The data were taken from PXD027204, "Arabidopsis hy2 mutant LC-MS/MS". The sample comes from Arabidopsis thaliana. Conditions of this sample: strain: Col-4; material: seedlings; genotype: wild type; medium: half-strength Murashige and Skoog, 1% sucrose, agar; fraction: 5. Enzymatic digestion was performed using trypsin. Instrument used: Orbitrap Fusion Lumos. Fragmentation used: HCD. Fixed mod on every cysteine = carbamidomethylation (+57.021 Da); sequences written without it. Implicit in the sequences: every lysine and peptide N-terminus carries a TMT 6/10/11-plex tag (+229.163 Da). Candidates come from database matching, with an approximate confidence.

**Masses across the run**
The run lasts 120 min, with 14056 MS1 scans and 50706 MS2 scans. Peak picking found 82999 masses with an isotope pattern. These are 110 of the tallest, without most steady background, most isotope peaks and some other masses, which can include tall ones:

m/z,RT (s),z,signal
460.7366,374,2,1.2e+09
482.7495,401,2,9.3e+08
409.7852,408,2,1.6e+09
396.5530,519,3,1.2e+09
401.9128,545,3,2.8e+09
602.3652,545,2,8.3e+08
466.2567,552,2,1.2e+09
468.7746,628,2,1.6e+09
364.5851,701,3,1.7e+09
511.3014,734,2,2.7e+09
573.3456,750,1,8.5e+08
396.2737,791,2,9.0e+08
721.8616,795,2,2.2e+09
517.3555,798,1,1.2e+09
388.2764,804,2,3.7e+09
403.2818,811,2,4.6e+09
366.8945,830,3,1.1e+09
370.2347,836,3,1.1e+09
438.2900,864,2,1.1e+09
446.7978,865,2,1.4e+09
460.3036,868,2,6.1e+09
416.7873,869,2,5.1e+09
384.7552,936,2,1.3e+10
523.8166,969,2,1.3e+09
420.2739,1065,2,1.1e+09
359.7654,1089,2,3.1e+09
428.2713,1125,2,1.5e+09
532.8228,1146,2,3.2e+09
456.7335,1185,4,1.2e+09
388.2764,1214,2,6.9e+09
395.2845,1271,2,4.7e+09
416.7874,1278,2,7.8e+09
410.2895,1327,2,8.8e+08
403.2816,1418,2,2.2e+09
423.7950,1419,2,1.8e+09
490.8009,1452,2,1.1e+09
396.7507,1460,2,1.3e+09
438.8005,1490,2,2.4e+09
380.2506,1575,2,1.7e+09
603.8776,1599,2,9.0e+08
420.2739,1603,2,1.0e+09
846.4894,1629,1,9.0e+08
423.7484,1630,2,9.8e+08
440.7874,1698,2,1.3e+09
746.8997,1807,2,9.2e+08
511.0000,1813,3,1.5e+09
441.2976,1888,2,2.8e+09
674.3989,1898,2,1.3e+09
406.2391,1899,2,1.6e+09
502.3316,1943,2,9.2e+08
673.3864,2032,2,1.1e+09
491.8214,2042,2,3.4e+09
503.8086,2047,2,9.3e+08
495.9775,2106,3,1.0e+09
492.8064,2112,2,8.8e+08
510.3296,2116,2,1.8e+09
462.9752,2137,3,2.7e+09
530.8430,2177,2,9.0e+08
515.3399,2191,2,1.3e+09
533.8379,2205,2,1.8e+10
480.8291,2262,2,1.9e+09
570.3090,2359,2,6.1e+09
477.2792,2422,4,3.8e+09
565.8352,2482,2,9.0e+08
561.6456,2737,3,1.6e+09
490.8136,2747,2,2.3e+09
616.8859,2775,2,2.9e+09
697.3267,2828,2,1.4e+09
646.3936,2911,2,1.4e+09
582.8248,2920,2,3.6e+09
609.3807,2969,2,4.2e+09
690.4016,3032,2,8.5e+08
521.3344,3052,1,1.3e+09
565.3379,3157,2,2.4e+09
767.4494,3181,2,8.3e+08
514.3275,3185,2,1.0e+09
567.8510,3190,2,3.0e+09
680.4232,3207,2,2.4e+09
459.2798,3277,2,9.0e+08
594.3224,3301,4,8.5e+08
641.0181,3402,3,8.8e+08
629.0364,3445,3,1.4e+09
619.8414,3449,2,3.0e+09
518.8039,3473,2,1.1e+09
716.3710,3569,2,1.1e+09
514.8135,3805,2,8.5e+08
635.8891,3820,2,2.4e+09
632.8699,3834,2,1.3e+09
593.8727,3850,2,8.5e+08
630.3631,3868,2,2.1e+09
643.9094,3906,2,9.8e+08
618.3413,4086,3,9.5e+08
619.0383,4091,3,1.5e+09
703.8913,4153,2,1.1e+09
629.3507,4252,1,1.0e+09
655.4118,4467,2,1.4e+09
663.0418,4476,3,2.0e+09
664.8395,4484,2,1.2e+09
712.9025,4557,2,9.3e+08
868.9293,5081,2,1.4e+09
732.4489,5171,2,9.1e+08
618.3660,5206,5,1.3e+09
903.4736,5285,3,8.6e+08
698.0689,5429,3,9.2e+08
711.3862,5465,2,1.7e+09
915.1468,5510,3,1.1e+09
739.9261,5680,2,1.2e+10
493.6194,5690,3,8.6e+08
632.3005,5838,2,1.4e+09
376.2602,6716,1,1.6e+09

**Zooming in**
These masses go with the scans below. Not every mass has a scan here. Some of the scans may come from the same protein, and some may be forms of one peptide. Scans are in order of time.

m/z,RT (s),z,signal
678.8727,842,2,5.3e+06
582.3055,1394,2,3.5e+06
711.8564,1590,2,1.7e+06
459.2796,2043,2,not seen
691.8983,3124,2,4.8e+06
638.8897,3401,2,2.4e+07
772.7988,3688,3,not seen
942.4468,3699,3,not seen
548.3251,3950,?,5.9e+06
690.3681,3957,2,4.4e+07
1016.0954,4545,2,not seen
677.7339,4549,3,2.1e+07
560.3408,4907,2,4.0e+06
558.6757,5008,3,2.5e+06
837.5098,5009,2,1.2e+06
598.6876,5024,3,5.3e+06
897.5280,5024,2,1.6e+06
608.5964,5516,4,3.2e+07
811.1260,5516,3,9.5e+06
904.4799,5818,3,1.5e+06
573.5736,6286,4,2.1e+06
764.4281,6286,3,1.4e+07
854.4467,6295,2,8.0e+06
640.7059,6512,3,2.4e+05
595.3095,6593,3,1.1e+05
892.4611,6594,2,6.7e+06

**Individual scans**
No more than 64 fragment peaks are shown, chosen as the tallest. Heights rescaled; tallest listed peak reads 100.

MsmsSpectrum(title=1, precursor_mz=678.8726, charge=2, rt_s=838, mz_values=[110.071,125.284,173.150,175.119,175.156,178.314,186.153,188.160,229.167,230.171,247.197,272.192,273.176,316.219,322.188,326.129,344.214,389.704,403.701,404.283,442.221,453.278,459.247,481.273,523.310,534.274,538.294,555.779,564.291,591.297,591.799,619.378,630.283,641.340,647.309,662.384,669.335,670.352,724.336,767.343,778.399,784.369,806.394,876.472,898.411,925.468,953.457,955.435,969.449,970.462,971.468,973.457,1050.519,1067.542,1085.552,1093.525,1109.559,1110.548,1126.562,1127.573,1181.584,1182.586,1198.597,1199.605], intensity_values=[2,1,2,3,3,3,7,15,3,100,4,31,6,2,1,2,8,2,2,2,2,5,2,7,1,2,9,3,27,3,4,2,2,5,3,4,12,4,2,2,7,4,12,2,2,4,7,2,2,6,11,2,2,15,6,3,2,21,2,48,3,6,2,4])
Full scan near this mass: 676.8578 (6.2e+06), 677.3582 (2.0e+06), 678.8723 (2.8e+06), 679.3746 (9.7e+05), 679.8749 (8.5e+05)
Best match: none found

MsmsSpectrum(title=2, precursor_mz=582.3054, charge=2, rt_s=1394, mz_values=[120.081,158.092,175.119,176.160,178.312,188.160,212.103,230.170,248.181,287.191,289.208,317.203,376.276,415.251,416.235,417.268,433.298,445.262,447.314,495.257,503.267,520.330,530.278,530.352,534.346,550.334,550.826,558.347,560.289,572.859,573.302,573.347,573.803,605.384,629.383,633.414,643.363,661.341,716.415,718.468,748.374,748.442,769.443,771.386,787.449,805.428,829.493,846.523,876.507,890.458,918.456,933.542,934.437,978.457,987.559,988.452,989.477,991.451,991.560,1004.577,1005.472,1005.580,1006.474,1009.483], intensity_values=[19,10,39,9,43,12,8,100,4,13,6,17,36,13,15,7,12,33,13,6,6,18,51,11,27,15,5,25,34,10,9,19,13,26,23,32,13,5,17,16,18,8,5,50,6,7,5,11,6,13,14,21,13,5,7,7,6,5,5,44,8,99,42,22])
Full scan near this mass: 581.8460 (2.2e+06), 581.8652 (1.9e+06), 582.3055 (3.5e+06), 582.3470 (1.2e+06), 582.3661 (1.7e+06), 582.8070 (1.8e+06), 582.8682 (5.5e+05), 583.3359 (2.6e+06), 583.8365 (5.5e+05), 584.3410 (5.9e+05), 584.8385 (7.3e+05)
Best match: GESGPNFAR [confident]
Source protein: N6-adenosine-methyltransferase non-catalytic subunit MTB (MTB, Q94AI4)
Explained peaks: 175.119 = y1, 661.341 = y6, 748.374 = y7, 287.191 = b1, 416.235 = b2, 503.267 = b3, 560.289 = b4, 771.386 = b6, 918.456 = b7, 158.092 = y1-NH3, 890.458 = a7, 573.302 = precursor-H2O 2+, 120.081 = F immonium, 230.170 = whole tag
Probably mixed in: SQLASAK [z=2] - 376.276 = y1, 445.262 = b2, 447.314 = y2, 534.346 = y3, 558.347 = b3, 605.384 = y4, 629.383 = b4, 716.415 = b5, 718.468 = y5, 787.449 = b6, 846.523 = y6

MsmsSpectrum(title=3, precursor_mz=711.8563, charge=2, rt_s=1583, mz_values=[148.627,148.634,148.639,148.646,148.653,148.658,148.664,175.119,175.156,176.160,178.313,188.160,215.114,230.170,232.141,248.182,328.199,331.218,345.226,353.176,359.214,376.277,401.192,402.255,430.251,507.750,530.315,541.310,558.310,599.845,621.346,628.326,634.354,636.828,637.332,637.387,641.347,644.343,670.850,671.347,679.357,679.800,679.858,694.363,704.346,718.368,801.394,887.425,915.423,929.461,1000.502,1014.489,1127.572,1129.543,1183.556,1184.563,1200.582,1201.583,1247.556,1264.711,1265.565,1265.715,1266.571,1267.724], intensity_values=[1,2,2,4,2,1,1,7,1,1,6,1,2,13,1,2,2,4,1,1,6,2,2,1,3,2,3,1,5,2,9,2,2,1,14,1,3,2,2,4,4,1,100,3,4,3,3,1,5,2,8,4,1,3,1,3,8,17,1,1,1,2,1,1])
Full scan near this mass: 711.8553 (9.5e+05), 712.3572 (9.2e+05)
Best match: EAQM[Oxidation]CNVLGR [fairly confident]
Source protein: Transmembrane 9 superfamily member 9 (TMN9, Q9C5N2)
Explained peaks: 175.119 = y1, 232.141 = y2, 345.226 = y3, 718.368 = y6, 359.214 = b1, 430.251 = b2, 558.310 = b3, 215.114 = y2-NH3, 328.199 = y3-NH3, 541.310 = y5-NH3, 929.461 = y8-CH4SO, 1000.502 = y9-CH4SO, 641.347 = b4-CH4SO, 915.423 = b6-CH4SO, 1014.489 = b7-CH4SO, 1127.572 = b8-CH4SO, 331.218 = a1, 402.255 = a2, 530.315 = a3, 679.858 = precursor-CH4SO 2+, 230.170 = whole tag

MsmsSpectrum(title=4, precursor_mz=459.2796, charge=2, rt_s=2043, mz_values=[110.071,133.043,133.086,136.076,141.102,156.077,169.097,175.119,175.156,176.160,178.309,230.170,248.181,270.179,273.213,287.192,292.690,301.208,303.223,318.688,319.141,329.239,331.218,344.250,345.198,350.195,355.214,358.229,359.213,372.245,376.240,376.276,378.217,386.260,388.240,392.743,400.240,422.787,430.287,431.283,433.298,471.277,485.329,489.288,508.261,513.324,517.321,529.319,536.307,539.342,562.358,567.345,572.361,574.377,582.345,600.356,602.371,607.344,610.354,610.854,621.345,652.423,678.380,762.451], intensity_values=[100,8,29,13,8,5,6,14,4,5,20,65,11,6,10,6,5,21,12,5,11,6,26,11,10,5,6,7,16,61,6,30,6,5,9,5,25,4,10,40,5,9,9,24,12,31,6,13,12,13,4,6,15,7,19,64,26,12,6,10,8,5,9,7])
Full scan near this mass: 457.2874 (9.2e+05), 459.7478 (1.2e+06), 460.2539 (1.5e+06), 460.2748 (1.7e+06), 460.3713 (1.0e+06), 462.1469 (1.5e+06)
Best match: AAGASRR [tentative]
Source protein: ABC transporter B family member 27 (ABCB27, Q0WML0), if the peptide is right
Explained peaks: 175.119 = y1, 331.218 = y2, 489.288 = y4, 301.208 = b1, 372.245 = b2, 400.240 = y3-H2O, 471.277 = y4-H2O, 273.213 = a1, 344.250 = a2, 230.170 = whole tag

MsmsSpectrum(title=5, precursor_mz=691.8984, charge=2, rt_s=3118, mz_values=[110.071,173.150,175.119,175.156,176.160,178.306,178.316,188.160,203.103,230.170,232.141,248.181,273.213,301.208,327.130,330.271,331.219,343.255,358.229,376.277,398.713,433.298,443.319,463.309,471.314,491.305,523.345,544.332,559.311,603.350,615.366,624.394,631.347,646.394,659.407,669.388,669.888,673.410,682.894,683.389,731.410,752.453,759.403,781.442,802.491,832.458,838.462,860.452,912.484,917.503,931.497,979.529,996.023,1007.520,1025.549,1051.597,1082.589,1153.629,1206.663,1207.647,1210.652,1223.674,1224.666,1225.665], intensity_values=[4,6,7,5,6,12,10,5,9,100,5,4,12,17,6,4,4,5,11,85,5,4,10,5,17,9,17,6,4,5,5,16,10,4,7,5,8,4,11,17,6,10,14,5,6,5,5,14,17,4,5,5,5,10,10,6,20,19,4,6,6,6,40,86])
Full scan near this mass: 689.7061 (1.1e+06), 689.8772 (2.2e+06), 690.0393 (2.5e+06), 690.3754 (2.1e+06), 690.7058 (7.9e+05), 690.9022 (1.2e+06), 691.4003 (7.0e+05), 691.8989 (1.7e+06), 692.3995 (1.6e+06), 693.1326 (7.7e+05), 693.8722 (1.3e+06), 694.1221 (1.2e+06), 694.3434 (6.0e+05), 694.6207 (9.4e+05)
Best match: unknown

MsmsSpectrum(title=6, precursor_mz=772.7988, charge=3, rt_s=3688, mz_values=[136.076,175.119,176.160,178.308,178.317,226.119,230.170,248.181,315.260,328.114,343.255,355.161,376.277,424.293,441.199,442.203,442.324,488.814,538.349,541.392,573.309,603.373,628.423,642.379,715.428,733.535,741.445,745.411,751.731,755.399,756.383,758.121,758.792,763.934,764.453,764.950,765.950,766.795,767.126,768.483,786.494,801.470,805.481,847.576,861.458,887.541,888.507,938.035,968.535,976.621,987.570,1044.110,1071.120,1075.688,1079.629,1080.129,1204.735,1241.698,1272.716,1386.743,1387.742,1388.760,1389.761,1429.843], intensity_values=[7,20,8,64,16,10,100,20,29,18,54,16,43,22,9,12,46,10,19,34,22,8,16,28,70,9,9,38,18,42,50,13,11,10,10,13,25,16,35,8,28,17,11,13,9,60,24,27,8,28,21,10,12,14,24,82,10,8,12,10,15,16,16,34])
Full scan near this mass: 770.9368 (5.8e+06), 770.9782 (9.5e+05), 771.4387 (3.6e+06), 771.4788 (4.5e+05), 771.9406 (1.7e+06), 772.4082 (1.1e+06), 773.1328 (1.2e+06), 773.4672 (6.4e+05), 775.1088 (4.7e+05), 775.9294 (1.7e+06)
Best match: LVVSSATPQEVENKK [confident]
Source protein: Transmembrane 9 superfamily member 9 (TMN9, Q9C5N2)
Explained peaks: 376.277 = y1, 733.535 = y2, 847.576 = y3, 424.293 = y3 2+, 976.621 = y4, 488.814 = y4 2+, 1075.688 = y5, 538.349 = y5 2+, 1204.735 = y6, 1429.843 = y8, 715.428 = y8 2+, 765.950 = y9 2+, 801.470 = y10 2+, 888.507 = y12 2+, 938.035 = y13 2+, 987.570 = y14 2+, 343.255 = b1, 442.324 = b2, 541.392 = b3, 628.423 = b4, 786.494 = b6, 887.541 = b7, 1241.698 = b10, 768.483 = b6-H2O, 315.260 = a1, 766.795 = precursor-H2O 3+, 767.126 = precursor-NH3 3+, 226.119 = PQ internal, 355.161 = PQE internal, 230.170 = whole tag

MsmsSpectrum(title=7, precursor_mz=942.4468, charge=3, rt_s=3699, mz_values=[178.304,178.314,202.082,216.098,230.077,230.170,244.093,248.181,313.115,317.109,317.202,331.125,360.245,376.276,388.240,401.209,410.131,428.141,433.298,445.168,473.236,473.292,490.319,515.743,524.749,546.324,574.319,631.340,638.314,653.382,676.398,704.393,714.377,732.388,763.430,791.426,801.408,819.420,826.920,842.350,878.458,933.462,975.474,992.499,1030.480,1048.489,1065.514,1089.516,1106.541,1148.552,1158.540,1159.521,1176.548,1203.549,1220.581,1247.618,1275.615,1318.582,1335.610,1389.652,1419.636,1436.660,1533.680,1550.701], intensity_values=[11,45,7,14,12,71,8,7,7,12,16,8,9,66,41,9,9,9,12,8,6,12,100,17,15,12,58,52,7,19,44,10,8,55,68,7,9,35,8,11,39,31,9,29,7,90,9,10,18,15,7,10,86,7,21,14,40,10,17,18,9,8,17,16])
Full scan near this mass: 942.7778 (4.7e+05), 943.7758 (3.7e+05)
Best match: SAWGTSNDQVNTDNNNDSWNK [confident]
Source protein: Protein RNA-directed DNA methylation 3 (RDM3, F4JW79)
Explained peaks: 376.276 = y1, 490.319 = y2, 676.398 = y3, 763.430 = y4, 878.458 = y5, 992.499 = y6, 1106.541 = y7, 1220.581 = y8, 1335.610 = y9, 1436.660 = y10, 1550.701 = y11, 317.202 = b1, 388.240 = b2, 574.319 = b3, 631.340 = b4, 732.388 = b5, 819.420 = b6, 933.462 = b7, 1048.489 = b8, 1176.548 = b9, 1275.615 = b10, 1389.652 = b11, 473.292 = y2-NH3, 975.474 = y6-NH3, 1089.516 = y7-NH3, 1203.549 = y8-NH3, 1318.582 = y9-NH3, 1419.636 = y10-NH3, 1533.680 = y11-NH3, 714.377 = b5-H2O, 801.408 = b6-H2O, 1030.480 = b8-H2O, 1158.540 = b9-H2O, 1159.521 = b9-NH3, 360.245 = a2, 546.324 = a3, 704.393 = a5, 791.426 = a6, 1148.552 = a9, 1247.618 = a10, 202.082 = SN internal, 216.098 = NT internal, 230.077 = ND internal, 244.093 = DQ internal, 313.115 = NTD-H2O internal, 317.109 = SND internal, 331.125 = NTD internal, 445.168 = SNDQ internal, 230.170 = whole tag

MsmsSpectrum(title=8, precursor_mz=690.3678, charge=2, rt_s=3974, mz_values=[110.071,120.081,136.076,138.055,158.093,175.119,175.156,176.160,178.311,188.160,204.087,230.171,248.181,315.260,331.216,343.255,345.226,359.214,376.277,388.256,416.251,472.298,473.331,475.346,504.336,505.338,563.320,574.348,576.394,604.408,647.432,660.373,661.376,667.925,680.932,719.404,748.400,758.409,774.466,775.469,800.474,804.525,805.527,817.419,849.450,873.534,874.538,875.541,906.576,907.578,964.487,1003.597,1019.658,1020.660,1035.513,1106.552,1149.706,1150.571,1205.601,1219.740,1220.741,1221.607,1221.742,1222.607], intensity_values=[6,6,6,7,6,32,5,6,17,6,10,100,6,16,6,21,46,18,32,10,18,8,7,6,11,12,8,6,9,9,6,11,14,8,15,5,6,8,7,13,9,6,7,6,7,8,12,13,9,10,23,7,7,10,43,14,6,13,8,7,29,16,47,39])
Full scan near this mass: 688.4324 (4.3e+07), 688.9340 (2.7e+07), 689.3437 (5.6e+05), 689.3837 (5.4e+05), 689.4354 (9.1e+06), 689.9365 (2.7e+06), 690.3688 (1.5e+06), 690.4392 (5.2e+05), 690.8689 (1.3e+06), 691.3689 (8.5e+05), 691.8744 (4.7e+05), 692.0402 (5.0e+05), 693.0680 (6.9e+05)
Best match: WFQGTADAVR [confident]
Source protein: Glucose-1-phosphate adenylyltransferase large subunit 1, chloroplastic (ADG2, P55229) (or a close relative)
Explained peaks: 175.119 = y1, 345.226 = y3, 817.419 = y8, 964.487 = y9, 416.251 = b1, 563.320 = b2, 748.400 = b4, 849.450 = b5, 1035.513 = b7, 1106.552 = b8, 158.093 = y1-NH3, 388.256 = a1, 120.081 = F immonium, 230.171 = whole tag

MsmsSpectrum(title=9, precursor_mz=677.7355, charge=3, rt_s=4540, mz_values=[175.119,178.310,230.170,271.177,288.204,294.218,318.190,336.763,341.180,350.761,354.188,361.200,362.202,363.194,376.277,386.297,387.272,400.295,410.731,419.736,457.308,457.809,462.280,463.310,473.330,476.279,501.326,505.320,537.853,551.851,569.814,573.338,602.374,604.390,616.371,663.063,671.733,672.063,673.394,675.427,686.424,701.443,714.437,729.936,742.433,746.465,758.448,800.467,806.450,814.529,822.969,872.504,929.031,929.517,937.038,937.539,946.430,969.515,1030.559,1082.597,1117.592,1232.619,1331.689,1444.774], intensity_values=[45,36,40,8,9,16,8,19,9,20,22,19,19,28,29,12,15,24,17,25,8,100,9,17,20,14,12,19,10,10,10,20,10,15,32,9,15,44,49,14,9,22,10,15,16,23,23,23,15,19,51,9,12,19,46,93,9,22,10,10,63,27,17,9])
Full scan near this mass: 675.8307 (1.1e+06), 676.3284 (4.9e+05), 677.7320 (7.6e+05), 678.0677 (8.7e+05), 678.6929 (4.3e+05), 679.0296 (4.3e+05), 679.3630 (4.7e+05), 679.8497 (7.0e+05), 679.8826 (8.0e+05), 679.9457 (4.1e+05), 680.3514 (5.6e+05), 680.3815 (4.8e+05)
Best match: KIVDSTENLGEVLR [confident]
Source protein: Transmembrane 9 superfamily member 9 (TMN9, Q9C5N2) (or a close relative)
Explained peaks: 175.119 = y1, 288.204 = y2, 387.272 = y3, 573.338 = y5, 686.424 = y6, 800.467 = y7, 929.517 = y8, 1030.559 = y9, 1117.592 = y10, 1232.619 = y11, 1331.689 = y12, 1444.774 = y13, 294.218 = b1 2+, 350.761 = b2 2+, 400.295 = b3 2+, 457.809 = b4 2+, 501.326 = b5 2+, 551.851 = b6 2+, 616.371 = b7 2+, 673.394 = b8 2+, 729.936 = b9 2+, 758.448 = b10 2+, 822.969 = b11 2+, 872.504 = b12 2+, 271.177 = y2-NH3, 671.733 = precursor-H2O 3+, 672.063 = precursor-NH3 3+, 230.170 = whole tag
Probably mixed in: GVTTIIGGGDSVAAVEK [z=3] - 376.277 = y1, 505.320 = y2, 604.390 = y3, 675.427 = y4, 701.443 = b5, 746.465 = y5, 814.529 = b6

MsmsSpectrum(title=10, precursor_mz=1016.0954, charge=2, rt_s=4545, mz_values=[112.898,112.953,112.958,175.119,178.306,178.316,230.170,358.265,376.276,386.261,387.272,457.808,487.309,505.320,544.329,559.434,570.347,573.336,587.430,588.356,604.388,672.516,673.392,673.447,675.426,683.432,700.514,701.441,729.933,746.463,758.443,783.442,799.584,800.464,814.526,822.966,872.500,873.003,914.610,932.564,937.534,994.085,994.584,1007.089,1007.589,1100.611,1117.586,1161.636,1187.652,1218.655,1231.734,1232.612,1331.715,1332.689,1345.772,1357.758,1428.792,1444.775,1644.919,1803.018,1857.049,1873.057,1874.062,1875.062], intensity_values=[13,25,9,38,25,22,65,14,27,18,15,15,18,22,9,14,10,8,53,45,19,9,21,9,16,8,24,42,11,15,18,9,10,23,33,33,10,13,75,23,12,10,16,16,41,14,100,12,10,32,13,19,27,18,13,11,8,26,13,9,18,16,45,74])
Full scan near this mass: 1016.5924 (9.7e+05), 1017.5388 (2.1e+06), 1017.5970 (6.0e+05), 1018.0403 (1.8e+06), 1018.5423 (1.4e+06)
The same neutral mass as scan 9, at another charge and at about the same time. Recurring here: that scan's b12 2+, y1, y3, y5, y7, y10, y11 and y13.
Best match: KIVDSTENLGEVLR [confident]
Source protein: Transmembrane 9 superfamily member 9 (TMN9, Q9C5N2) (or a close relative)
Explained peaks: 175.119 = y1, 387.272 = y3, 573.336 = y5, 800.464 = y7, 1117.586 = y10, 1232.612 = y11, 1444.775 = y13, 587.430 = b1, 700.514 = b2, 799.584 = b3, 914.610 = b4, 1231.734 = b7, 1345.772 = b8, 673.392 = b8 2+, 729.933 = b9 2+, 758.443 = b10 2+, 1644.919 = b11, 822.966 = b11 2+, 872.500 = b12 2+, 783.442 = y7-NH3, 559.434 = a1, 672.516 = a2, 1007.089 = precursor-H2O 2+, 1007.589 = precursor-NH3 2+, 230.170 = whole tag, 873.003 = b12 2+ iso1

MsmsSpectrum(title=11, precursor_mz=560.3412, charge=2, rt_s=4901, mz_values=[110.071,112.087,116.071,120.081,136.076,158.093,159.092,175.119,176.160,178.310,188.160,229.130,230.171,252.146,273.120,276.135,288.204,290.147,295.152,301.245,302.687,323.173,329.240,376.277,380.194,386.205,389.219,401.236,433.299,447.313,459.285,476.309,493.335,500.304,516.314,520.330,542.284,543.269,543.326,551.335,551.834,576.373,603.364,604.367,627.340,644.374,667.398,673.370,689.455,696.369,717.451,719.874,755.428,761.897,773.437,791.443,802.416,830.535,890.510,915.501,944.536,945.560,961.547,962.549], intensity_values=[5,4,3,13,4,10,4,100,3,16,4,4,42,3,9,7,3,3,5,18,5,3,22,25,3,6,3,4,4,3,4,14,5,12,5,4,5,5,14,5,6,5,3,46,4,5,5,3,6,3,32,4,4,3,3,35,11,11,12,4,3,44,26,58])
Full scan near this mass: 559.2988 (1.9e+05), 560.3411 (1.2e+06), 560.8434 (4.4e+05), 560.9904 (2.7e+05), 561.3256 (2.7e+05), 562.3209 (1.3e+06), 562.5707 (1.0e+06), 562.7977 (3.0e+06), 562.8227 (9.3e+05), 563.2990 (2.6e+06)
Best match: VFQILDR [confident]
Source protein: ABC transporter B family member 27 (ABCB27, Q0WML0)
Explained peaks: 175.119 = y1, 290.147 = y2, 516.314 = y4, 644.374 = y5, 791.443 = y6, 329.240 = b1, 476.309 = b2, 604.367 = b3, 717.451 = b4, 830.535 = b5, 945.560 = b6, 158.093 = y1-NH3, 273.120 = y2-NH3, 386.205 = y3-NH3, 773.437 = y6-H2O, 301.245 = a1, 576.373 = a3, 689.455 = a4, 551.335 = precursor-H2O 2+, 276.135 = FQ internal, 389.219 = FQI internal, 112.087 = R-NH3 immonium, 120.081 = F immonium, 230.171 = whole tag
Probably mixed in: TEAAAEIVFSGK [z=3] - 376.277 = y1, 433.299 = y2, 520.330 = y3, 667.398 = y4, 673.370 = b5, 802.416 = b6, 915.501 = b7

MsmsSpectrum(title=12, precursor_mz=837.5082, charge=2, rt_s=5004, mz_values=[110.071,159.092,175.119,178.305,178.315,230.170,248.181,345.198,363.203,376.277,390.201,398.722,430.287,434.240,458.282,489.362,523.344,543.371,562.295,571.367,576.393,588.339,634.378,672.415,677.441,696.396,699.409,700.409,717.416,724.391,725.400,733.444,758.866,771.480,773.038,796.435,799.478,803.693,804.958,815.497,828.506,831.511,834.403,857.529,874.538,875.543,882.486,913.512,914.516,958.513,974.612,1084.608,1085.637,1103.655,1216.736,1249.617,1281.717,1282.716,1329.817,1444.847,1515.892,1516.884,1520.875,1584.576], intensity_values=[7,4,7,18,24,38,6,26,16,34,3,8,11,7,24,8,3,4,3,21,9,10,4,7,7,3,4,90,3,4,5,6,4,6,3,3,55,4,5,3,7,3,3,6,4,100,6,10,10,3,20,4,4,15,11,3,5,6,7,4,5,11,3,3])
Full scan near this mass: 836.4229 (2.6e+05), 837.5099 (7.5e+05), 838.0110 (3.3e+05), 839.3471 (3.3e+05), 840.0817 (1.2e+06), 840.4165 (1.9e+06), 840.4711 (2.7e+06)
Best match: DILEVPTTSLK [confident]
Source protein: Hexokinase-1 (HXK1, Q42525)
Explained peaks: 376.277 = y1, 489.362 = y2, 576.393 = y3, 677.441 = y4, 875.543 = y6, 974.612 = y7, 1103.655 = y8, 1216.736 = y9, 1329.817 = y10, 345.198 = b1, 458.282 = b2, 571.367 = b3, 700.409 = b4, 799.478 = b5, 857.529 = y6-H2O, 1085.637 = y8-H2O, 430.287 = a2, 543.371 = a3, 672.415 = a4, 771.480 = a5, 828.506 = precursor-H2O 2+, 230.170 = whole tag

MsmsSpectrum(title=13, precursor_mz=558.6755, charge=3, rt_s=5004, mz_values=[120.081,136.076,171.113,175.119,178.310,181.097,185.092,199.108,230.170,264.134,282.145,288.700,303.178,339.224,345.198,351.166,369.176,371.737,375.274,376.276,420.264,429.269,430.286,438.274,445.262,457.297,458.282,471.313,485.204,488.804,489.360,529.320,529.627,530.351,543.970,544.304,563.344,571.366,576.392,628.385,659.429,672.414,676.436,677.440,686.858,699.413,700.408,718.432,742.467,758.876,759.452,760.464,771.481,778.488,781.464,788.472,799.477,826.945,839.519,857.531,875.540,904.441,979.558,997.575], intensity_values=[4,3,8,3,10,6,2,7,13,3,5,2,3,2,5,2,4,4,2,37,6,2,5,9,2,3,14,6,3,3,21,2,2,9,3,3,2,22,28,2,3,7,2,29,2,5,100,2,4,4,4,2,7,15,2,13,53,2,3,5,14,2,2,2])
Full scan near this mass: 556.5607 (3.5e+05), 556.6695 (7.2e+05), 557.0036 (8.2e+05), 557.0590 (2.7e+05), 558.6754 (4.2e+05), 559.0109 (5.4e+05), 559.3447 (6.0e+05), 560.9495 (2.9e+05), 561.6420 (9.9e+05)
The same neutral mass as scan 12, at another charge and at about the same time. Recurring here: that scan's b3, b4, b5, y1, y2, y3, y4 and y6.
Best match: DILEVPTTSLK [confident]
Source protein: Hexokinase-1 (HXK1, Q42525)
Explained peaks: 376.276 = y1, 489.360 = y2, 576.392 = y3, 288.700 = y3 2+, 677.440 = y4, 339.224 = y4 2+, 778.488 = y5, 875.540 = y6, 438.274 = y6 2+, 345.198 = b1, 458.282 = b2, 571.366 = b3, 700.408 = b4, 799.477 = b5, 997.575 = b7, 659.429 = y4-H2O, 857.531 = y6-H2O, 429.269 = y6-H2O 2+, 781.464 = b5-H2O, 430.286 = a2, 672.414 = a4, 771.481 = a5, 171.113 = PT-CO internal, 181.097 = PT-H2O internal, 199.108 = PT internal, 230.170 = whole tag

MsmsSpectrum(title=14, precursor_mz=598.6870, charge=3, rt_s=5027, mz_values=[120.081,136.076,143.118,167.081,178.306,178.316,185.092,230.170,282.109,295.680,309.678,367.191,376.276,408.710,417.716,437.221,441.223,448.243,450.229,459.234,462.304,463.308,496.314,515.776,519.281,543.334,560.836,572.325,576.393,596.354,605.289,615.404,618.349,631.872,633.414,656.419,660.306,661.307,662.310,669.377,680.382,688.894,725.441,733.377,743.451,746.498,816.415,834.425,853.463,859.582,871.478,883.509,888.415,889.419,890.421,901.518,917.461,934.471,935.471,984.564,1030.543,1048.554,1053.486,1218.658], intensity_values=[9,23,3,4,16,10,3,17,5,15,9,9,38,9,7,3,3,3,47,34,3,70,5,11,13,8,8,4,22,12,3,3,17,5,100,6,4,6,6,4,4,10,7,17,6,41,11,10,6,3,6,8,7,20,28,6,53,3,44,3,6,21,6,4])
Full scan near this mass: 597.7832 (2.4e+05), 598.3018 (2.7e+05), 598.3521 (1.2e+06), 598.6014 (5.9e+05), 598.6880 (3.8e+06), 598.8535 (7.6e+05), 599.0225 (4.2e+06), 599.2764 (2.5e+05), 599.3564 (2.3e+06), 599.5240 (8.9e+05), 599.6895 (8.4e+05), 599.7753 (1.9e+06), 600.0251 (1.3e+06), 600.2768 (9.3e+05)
Best match: AM[Oxidation]AVDTTILGLSK [confident]
Source protein: Glucose-1-phosphate adenylyltransferase large subunit 1, chloroplastic (ADG2, P55229)
Explained peaks: 376.276 = y1, 463.308 = y2, 576.393 = y3, 633.414 = y4, 746.498 = y5, 859.582 = y6, 448.243 = b2, 519.281 = b3, 618.349 = b4, 733.377 = b5, 834.425 = b6, 935.471 = b7, 1048.554 = b8, 1218.658 = b10, 615.404 = y4-H2O, 669.377 = b5-CH4SO, 816.415 = b6-H2O, 871.478 = b7-CH4SO, 917.461 = b7-H2O, 984.564 = b8-CH4SO, 1030.543 = b8-H2O, 230.170 = whole tag

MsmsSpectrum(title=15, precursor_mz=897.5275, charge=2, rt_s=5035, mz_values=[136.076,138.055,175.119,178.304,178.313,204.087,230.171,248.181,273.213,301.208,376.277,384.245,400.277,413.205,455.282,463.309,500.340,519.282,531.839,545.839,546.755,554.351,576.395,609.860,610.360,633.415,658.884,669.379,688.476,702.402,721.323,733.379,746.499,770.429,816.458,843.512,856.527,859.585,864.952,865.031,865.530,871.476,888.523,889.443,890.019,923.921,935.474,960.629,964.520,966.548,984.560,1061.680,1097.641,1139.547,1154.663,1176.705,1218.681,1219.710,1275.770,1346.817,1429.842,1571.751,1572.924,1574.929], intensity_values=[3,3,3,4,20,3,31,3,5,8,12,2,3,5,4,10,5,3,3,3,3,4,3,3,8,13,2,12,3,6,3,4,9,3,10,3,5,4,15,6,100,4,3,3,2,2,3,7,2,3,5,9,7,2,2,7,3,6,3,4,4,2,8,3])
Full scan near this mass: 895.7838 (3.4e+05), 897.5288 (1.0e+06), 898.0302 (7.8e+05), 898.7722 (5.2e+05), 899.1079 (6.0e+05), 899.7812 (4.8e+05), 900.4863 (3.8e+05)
Same neutral mass as scan 14, in a different charge state and at about the same time. Shared peaks include scan 14's b5, b7, y1, y2, y3, y4, y5 and y6.
Best match: AM[Oxidation]AVDTTILGLSK [confident]
Source protein: Glucose-1-phosphate adenylyltransferase large subunit 1, chloroplastic (ADG2, P55229)
Explained peaks: 376.277 = y1, 463.309 = y2, 576.395 = y3, 633.415 = y4, 746.499 = y5, 859.585 = y6, 960.629 = y7, 1061.680 = y8, 1176.705 = y9, 1275.770 = y10, 1346.817 = y11, 301.208 = b1, 519.282 = b3, 733.379 = b5, 935.474 = b7, 1429.842 = y12-CH4SO, 384.245 = b2-CH4SO, 455.282 = b3-CH4SO, 554.351 = b4-CH4SO, 669.379 = b5-CH4SO, 770.429 = b6-CH4SO, 871.476 = b7-CH4SO, 984.560 = b8-CH4SO, 1097.641 = b9-CH4SO, 1154.663 = b10-CH4SO, 273.213 = a1, 865.530 = precursor-CH4SO 2+, 888.523 = precursor-H2O 2+, 230.171 = whole tag

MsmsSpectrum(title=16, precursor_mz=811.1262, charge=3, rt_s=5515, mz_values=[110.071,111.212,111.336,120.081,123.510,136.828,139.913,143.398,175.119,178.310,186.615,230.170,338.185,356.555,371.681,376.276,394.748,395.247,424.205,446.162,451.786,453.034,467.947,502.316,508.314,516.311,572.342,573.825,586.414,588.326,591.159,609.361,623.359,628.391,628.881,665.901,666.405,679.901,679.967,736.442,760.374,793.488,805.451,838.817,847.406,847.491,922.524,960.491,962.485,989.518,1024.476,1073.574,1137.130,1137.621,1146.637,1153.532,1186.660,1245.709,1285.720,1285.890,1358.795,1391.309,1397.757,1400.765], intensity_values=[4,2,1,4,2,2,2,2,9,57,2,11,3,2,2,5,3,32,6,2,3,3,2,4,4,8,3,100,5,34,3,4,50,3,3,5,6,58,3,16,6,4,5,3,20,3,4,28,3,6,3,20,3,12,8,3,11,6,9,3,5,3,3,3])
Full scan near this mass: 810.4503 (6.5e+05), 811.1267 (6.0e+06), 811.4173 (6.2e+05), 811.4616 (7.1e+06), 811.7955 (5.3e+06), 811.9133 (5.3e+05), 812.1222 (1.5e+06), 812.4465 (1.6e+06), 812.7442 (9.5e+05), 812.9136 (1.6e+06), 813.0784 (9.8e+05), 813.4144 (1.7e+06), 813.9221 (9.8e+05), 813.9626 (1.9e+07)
Best match: SKDIEDVLILSGDHLYR [confident]
Source protein: Glucose-1-phosphate adenylyltransferase large subunit 1, chloroplastic (ADG2, P55229)
Explained peaks: 175.119 = y1, 338.185 = y2, 588.326 = y4, 760.374 = y6, 847.406 = y7, 424.205 = y7 2+, 960.491 = y8, 1073.574 = y9, 1186.660 = y10, 1285.720 = y11, 1400.765 = y12, 395.247 = b3 2+, 451.786 = b4 2+, 516.311 = b5 2+, 1146.637 = b6, 573.825 = b6 2+, 1245.709 = b7, 623.359 = b7 2+, 1358.795 = b8, 679.901 = b8 2+, 736.442 = b9 2+, 922.524 = b13 2+, 805.451 = precursor-NH3 3+, 110.071 = H immonium, 230.170 = whole tag

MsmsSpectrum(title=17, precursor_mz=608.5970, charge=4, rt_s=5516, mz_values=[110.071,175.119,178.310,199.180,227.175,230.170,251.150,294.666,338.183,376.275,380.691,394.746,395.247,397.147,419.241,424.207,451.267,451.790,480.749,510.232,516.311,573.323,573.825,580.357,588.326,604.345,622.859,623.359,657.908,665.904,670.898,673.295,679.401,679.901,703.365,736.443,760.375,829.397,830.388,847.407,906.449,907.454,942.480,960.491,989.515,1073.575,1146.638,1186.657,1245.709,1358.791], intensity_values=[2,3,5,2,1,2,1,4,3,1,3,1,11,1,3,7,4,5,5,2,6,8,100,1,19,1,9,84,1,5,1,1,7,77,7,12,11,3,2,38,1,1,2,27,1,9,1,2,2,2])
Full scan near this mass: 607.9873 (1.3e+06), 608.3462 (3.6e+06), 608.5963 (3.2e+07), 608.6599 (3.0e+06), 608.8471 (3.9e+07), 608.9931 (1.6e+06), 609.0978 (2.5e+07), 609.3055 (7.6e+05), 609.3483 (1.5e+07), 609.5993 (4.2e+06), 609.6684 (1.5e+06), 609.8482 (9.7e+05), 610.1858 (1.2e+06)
Same neutral mass as scan 16, in a different charge state and at about the same time. The peaks in common include scan 16's y2, y4, y6, y7, y7 2+, y8, y9 and y10.
Best match: SKDIEDVLILSGDHLYR [confident]
Source protein: Glucose-1-phosphate adenylyltransferase large subunit 1, chloroplastic (ADG2, P55229)
Explained peaks: 175.119 = y1, 338.183 = y2, 451.267 = y3, 588.326 = y4, 294.666 = y4 2+, 760.375 = y6, 380.691 = y6 2+, 847.407 = y7, 424.207 = y7 2+, 960.491 = y8, 480.749 = y8 2+, 1073.575 = y9, 1186.657 = y10, 395.247 = b3 2+, 451.790 = b4 2+, 516.311 = b5 2+, 1146.638 = b6, 573.825 = b6 2+, 1245.709 = b7, 623.359 = b7 2+, 1358.791 = b8, 679.901 = b8 2+, 736.443 = b9 2+, 829.397 = y7-H2O, 830.388 = y7-NH3, 942.480 = y8-H2O, 670.898 = b8-H2O 2+, 604.345 = precursor-NH3 4+, 199.180 = LI-CO internal, 227.175 = LI internal, 251.150 = HL internal, 397.147 = SGDH internal, 110.071 = H immonium, 230.170 = whole tag

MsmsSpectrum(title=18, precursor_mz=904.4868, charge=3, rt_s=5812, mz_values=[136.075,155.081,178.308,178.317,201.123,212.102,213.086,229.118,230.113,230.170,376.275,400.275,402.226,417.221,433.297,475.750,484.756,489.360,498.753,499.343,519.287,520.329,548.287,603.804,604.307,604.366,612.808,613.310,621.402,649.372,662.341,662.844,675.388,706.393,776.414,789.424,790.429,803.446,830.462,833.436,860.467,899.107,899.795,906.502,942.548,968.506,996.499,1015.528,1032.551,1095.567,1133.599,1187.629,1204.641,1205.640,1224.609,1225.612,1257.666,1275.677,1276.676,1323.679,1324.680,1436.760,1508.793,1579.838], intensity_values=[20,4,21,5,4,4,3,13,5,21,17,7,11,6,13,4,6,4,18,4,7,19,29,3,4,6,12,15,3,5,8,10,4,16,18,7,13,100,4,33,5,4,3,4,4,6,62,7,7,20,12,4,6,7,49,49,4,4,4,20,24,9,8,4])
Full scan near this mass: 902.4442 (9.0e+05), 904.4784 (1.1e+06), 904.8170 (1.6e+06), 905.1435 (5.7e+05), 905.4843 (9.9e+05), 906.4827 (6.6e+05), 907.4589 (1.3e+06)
Best match: GLGFGDGYVEVLAATQTPGESGK [confident]
Source protein: Glucose-1-phosphate adenylyltransferase large subunit 1, chloroplastic (ADG2, P55229)
Explained peaks: 376.275 = y1, 433.297 = y2, 520.329 = y3, 649.372 = y4, 706.393 = y5, 803.446 = y6, 402.226 = y6 2+, 1032.551 = y8, 1133.599 = y9, 1204.641 = y10, 1275.677 = y11, 968.506 = y17 2+, 400.275 = b2, 604.366 = b4, 776.414 = b6, 833.436 = b7, 996.499 = b8, 1095.567 = b9, 1224.609 = b10, 1323.679 = b11, 1436.760 = b12, 1015.528 = y8-NH3, 1257.666 = y11-H2O, 155.081 = PG internal, 201.123 = VE-CO internal, 212.102 = TQ-H2O internal, 229.118 = VE internal, 230.113 = TQ internal, 136.075 = Y immonium, 230.170 = whole tag, 1205.640 = y10 iso1, 1225.612 = b10 iso1, 1276.676 = y11 iso1, 1324.680 = b11 iso1

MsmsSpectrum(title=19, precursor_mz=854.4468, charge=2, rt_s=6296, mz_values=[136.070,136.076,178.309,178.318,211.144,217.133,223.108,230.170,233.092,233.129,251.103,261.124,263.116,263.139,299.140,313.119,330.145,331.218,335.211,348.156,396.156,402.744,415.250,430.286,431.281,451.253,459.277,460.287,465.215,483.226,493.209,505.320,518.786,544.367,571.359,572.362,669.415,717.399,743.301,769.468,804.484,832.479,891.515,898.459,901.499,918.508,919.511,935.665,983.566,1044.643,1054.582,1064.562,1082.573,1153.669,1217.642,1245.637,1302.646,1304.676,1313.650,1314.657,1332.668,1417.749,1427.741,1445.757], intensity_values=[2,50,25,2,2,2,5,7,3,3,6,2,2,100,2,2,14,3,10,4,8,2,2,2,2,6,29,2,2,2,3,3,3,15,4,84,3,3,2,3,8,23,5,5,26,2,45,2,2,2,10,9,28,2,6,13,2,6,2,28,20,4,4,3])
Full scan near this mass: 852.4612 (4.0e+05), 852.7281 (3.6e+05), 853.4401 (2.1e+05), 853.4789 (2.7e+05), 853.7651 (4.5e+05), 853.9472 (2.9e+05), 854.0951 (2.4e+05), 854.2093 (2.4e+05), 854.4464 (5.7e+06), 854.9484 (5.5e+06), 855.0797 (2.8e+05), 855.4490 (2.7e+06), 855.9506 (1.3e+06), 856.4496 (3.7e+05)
Best match: TQLPYSYYSLPF [confident]
Source protein: Transmembrane 9 superfamily member 9 (TMN9, Q9C5N2) (or a close relative)
Explained peaks: 263.139 = y2, 331.218 = b1, 459.277 = b2, 572.362 = b3, 669.415 = b4, 832.479 = b5, 919.511 = b6, 1082.573 = b7, 1245.637 = b8, 1332.668 = b9, 1445.757 = b10, 901.499 = b6-H2O, 1064.562 = b7-H2O, 1314.657 = b9-H2O, 1427.741 = b10-H2O, 431.281 = a2, 544.367 = a3, 804.484 = a5, 891.515 = a6, 1054.582 = a7, 1217.642 = a8, 1304.676 = a9, 211.144 = LP internal, 223.108 = YS-CO internal, 233.092 = YS-H2O internal, 233.129 = PY-CO internal, 251.103 = YS internal, 261.124 = PY internal, 330.145 = PYS-H2O internal, 348.156 = PYS internal, 136.076 = Y immonium, 230.170 = whole tag

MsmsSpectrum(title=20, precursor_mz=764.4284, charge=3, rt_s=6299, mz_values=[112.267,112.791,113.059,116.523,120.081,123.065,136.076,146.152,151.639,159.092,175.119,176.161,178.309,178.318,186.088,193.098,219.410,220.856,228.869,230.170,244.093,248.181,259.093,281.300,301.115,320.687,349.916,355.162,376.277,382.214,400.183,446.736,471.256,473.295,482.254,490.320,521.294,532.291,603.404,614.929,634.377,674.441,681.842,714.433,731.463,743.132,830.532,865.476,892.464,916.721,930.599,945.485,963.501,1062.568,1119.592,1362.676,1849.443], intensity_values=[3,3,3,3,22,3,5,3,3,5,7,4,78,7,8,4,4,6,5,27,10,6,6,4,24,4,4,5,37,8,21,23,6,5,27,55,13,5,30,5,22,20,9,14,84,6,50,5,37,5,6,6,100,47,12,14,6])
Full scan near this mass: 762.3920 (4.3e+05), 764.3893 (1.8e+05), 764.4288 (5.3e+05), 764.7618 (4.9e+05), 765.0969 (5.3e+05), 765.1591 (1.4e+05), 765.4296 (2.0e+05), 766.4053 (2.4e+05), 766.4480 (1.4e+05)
Best match: GFSIEEAVGQDVVGALNK [confident]
Source protein: Hexokinase-1 (HXK1, Q42525)
Explained peaks: 376.277 = y1, 490.320 = y2, 603.404 = y3, 674.441 = y4, 731.463 = y5, 830.532 = y6, 521.294 = b3, 634.377 = b4, 892.464 = b6, 963.501 = b7, 1062.568 = b8, 1119.592 = b9, 1362.676 = b11, 473.295 = y2-NH3, 714.433 = y5-NH3, 945.485 = b7-H2O, 186.088 = GQ internal, 244.093 = QD internal, 259.093 = EE internal, 301.115 = GQD internal, 400.183 = VGQD internal, 120.081 = F immonium, 230.170 = whole tag

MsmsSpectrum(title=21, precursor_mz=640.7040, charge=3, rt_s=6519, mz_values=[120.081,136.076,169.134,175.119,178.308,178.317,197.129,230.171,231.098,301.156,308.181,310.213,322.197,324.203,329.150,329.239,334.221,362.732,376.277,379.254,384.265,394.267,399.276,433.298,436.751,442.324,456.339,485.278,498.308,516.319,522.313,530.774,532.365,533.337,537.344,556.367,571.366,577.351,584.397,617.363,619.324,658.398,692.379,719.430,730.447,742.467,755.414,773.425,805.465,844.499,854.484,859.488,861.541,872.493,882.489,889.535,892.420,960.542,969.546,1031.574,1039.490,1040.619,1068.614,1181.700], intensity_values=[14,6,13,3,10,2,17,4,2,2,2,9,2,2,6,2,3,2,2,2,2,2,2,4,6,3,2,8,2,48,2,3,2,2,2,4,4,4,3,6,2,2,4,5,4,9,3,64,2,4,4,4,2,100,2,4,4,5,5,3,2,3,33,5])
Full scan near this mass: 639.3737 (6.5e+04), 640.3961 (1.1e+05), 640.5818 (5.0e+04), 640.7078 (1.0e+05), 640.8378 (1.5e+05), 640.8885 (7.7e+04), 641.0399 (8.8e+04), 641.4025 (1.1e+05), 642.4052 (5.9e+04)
Best match: LLQTGFATEITELVR [confident]
Source protein: DEAD-box ATP-dependent RNA helicase 28 (RH28, Q9ZRZ8)
Explained peaks: 175.119 = y1, 516.319 = y4, 617.363 = y5, 730.447 = y6, 859.488 = y7, 960.542 = y8, 1031.574 = y9, 456.339 = b2, 584.397 = b3, 742.467 = b5, 889.535 = b6, 498.308 = y4-H2O, 861.541 = a6, 231.098 = TE internal, 120.081 = F immonium, 230.171 = whole tag

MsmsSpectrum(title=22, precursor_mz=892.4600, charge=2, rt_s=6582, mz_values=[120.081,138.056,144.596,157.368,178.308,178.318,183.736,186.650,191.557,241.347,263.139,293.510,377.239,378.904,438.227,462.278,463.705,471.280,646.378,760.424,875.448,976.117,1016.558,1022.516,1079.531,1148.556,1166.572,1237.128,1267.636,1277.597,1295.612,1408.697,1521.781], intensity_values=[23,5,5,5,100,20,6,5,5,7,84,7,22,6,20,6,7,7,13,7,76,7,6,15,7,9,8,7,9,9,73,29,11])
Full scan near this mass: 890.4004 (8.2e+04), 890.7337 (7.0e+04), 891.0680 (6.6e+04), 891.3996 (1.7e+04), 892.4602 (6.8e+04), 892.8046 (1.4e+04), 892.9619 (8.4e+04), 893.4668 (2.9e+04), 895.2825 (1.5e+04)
Best match: FPTANDFGSEIIPF [confident]
Source protein: Glucose-1-phosphate adenylyltransferase large subunit 1, chloroplastic (ADG2, P55229)
Explained peaks: 263.139 = y2, 377.239 = b1, 646.378 = b4, 760.424 = b5, 875.448 = b6, 1022.516 = b7, 1079.531 = b8, 1166.572 = b9, 1295.612 = b10, 1408.697 = b11, 1521.781 = b12, 1148.556 = b9-H2O, 1277.597 = b10-H2O, 120.081 = F immonium

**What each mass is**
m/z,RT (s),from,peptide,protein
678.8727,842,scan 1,no label,-
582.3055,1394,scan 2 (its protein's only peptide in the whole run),GESGPNFAR,MTB (rests on one peptide)
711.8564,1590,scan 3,EAQM[Oxidation]CNVLGR,TMN9
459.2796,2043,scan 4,AAGASRR (only a guess),"ABCB27, if the peptide is right"
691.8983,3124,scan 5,no label,-
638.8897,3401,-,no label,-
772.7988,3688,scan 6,LVVSSATPQEVENKK,TMN9
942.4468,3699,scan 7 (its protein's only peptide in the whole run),SAWGTSNDQVNTDNNNDSWNK,RDM3 (rests on one peptide)
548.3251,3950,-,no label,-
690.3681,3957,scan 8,WFQGTADAVR,ADG2 (or a close relative)
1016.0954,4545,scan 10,KIVDSTENLGEVLR,TMN9 (or a close relative)
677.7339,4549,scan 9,KIVDSTENLGEVLR,TMN9 (or a close relative)
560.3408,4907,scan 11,VFQILDR,ABCB27
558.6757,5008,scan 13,DILEVPTTSLK,HXK1
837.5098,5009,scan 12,DILEVPTTSLK,HXK1
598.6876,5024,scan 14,AM[Oxidation]AVDTTILGLSK,ADG2
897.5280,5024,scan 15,AM[Oxidation]AVDTTILGLSK,ADG2
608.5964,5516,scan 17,SKDIEDVLILSGDHLYR,ADG2
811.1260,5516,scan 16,SKDIEDVLILSGDHLYR,ADG2
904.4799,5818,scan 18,GLGFGDGYVEVLAATQTPGESGK,ADG2
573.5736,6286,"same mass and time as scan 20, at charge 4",GFSIEEAVGQDVVGALNK,HXK1
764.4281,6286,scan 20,GFSIEEAVGQDVVGALNK,HXK1
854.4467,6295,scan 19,TQLPYSYYSLPF,TMN9 (or a close relative)
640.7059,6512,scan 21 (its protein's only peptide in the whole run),LLQTGFATEITELVR,RH28 (rests on one peptide)
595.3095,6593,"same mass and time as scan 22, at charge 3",FPTANDFGSEIIPF,ADG2
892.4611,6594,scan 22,FPTANDFGSEIIPF,ADG2

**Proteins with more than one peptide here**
- Scans 3, 6, 9, 10 and 19: 4 peptides of Transmembrane 9 superfamily member 9 (TMN9, Q9C5N2). These scans cover residues 56-67, 72-85, 100-109 and 234-248 of its 644 residues. 2 of the peptides could also come from a close relative.
- Scans 8, 14, 15, 16, 17, 18 and 22: 5 peptides of Glucose-1-phosphate adenylyltransferase large subunit 1, chloroplastic (ADG2, P55229). These scans cover residues 162-184, 186-195, 206-222, 279-291 and 321-334 of its 522 residues. 1 of the peptides could also come from a close relative.
- Scans 12, 13 and 20: 2 peptides of Hexokinase-1 (HXK1, Q42525). These scans cover residues 196-213 and 380-390 of its 496 residues.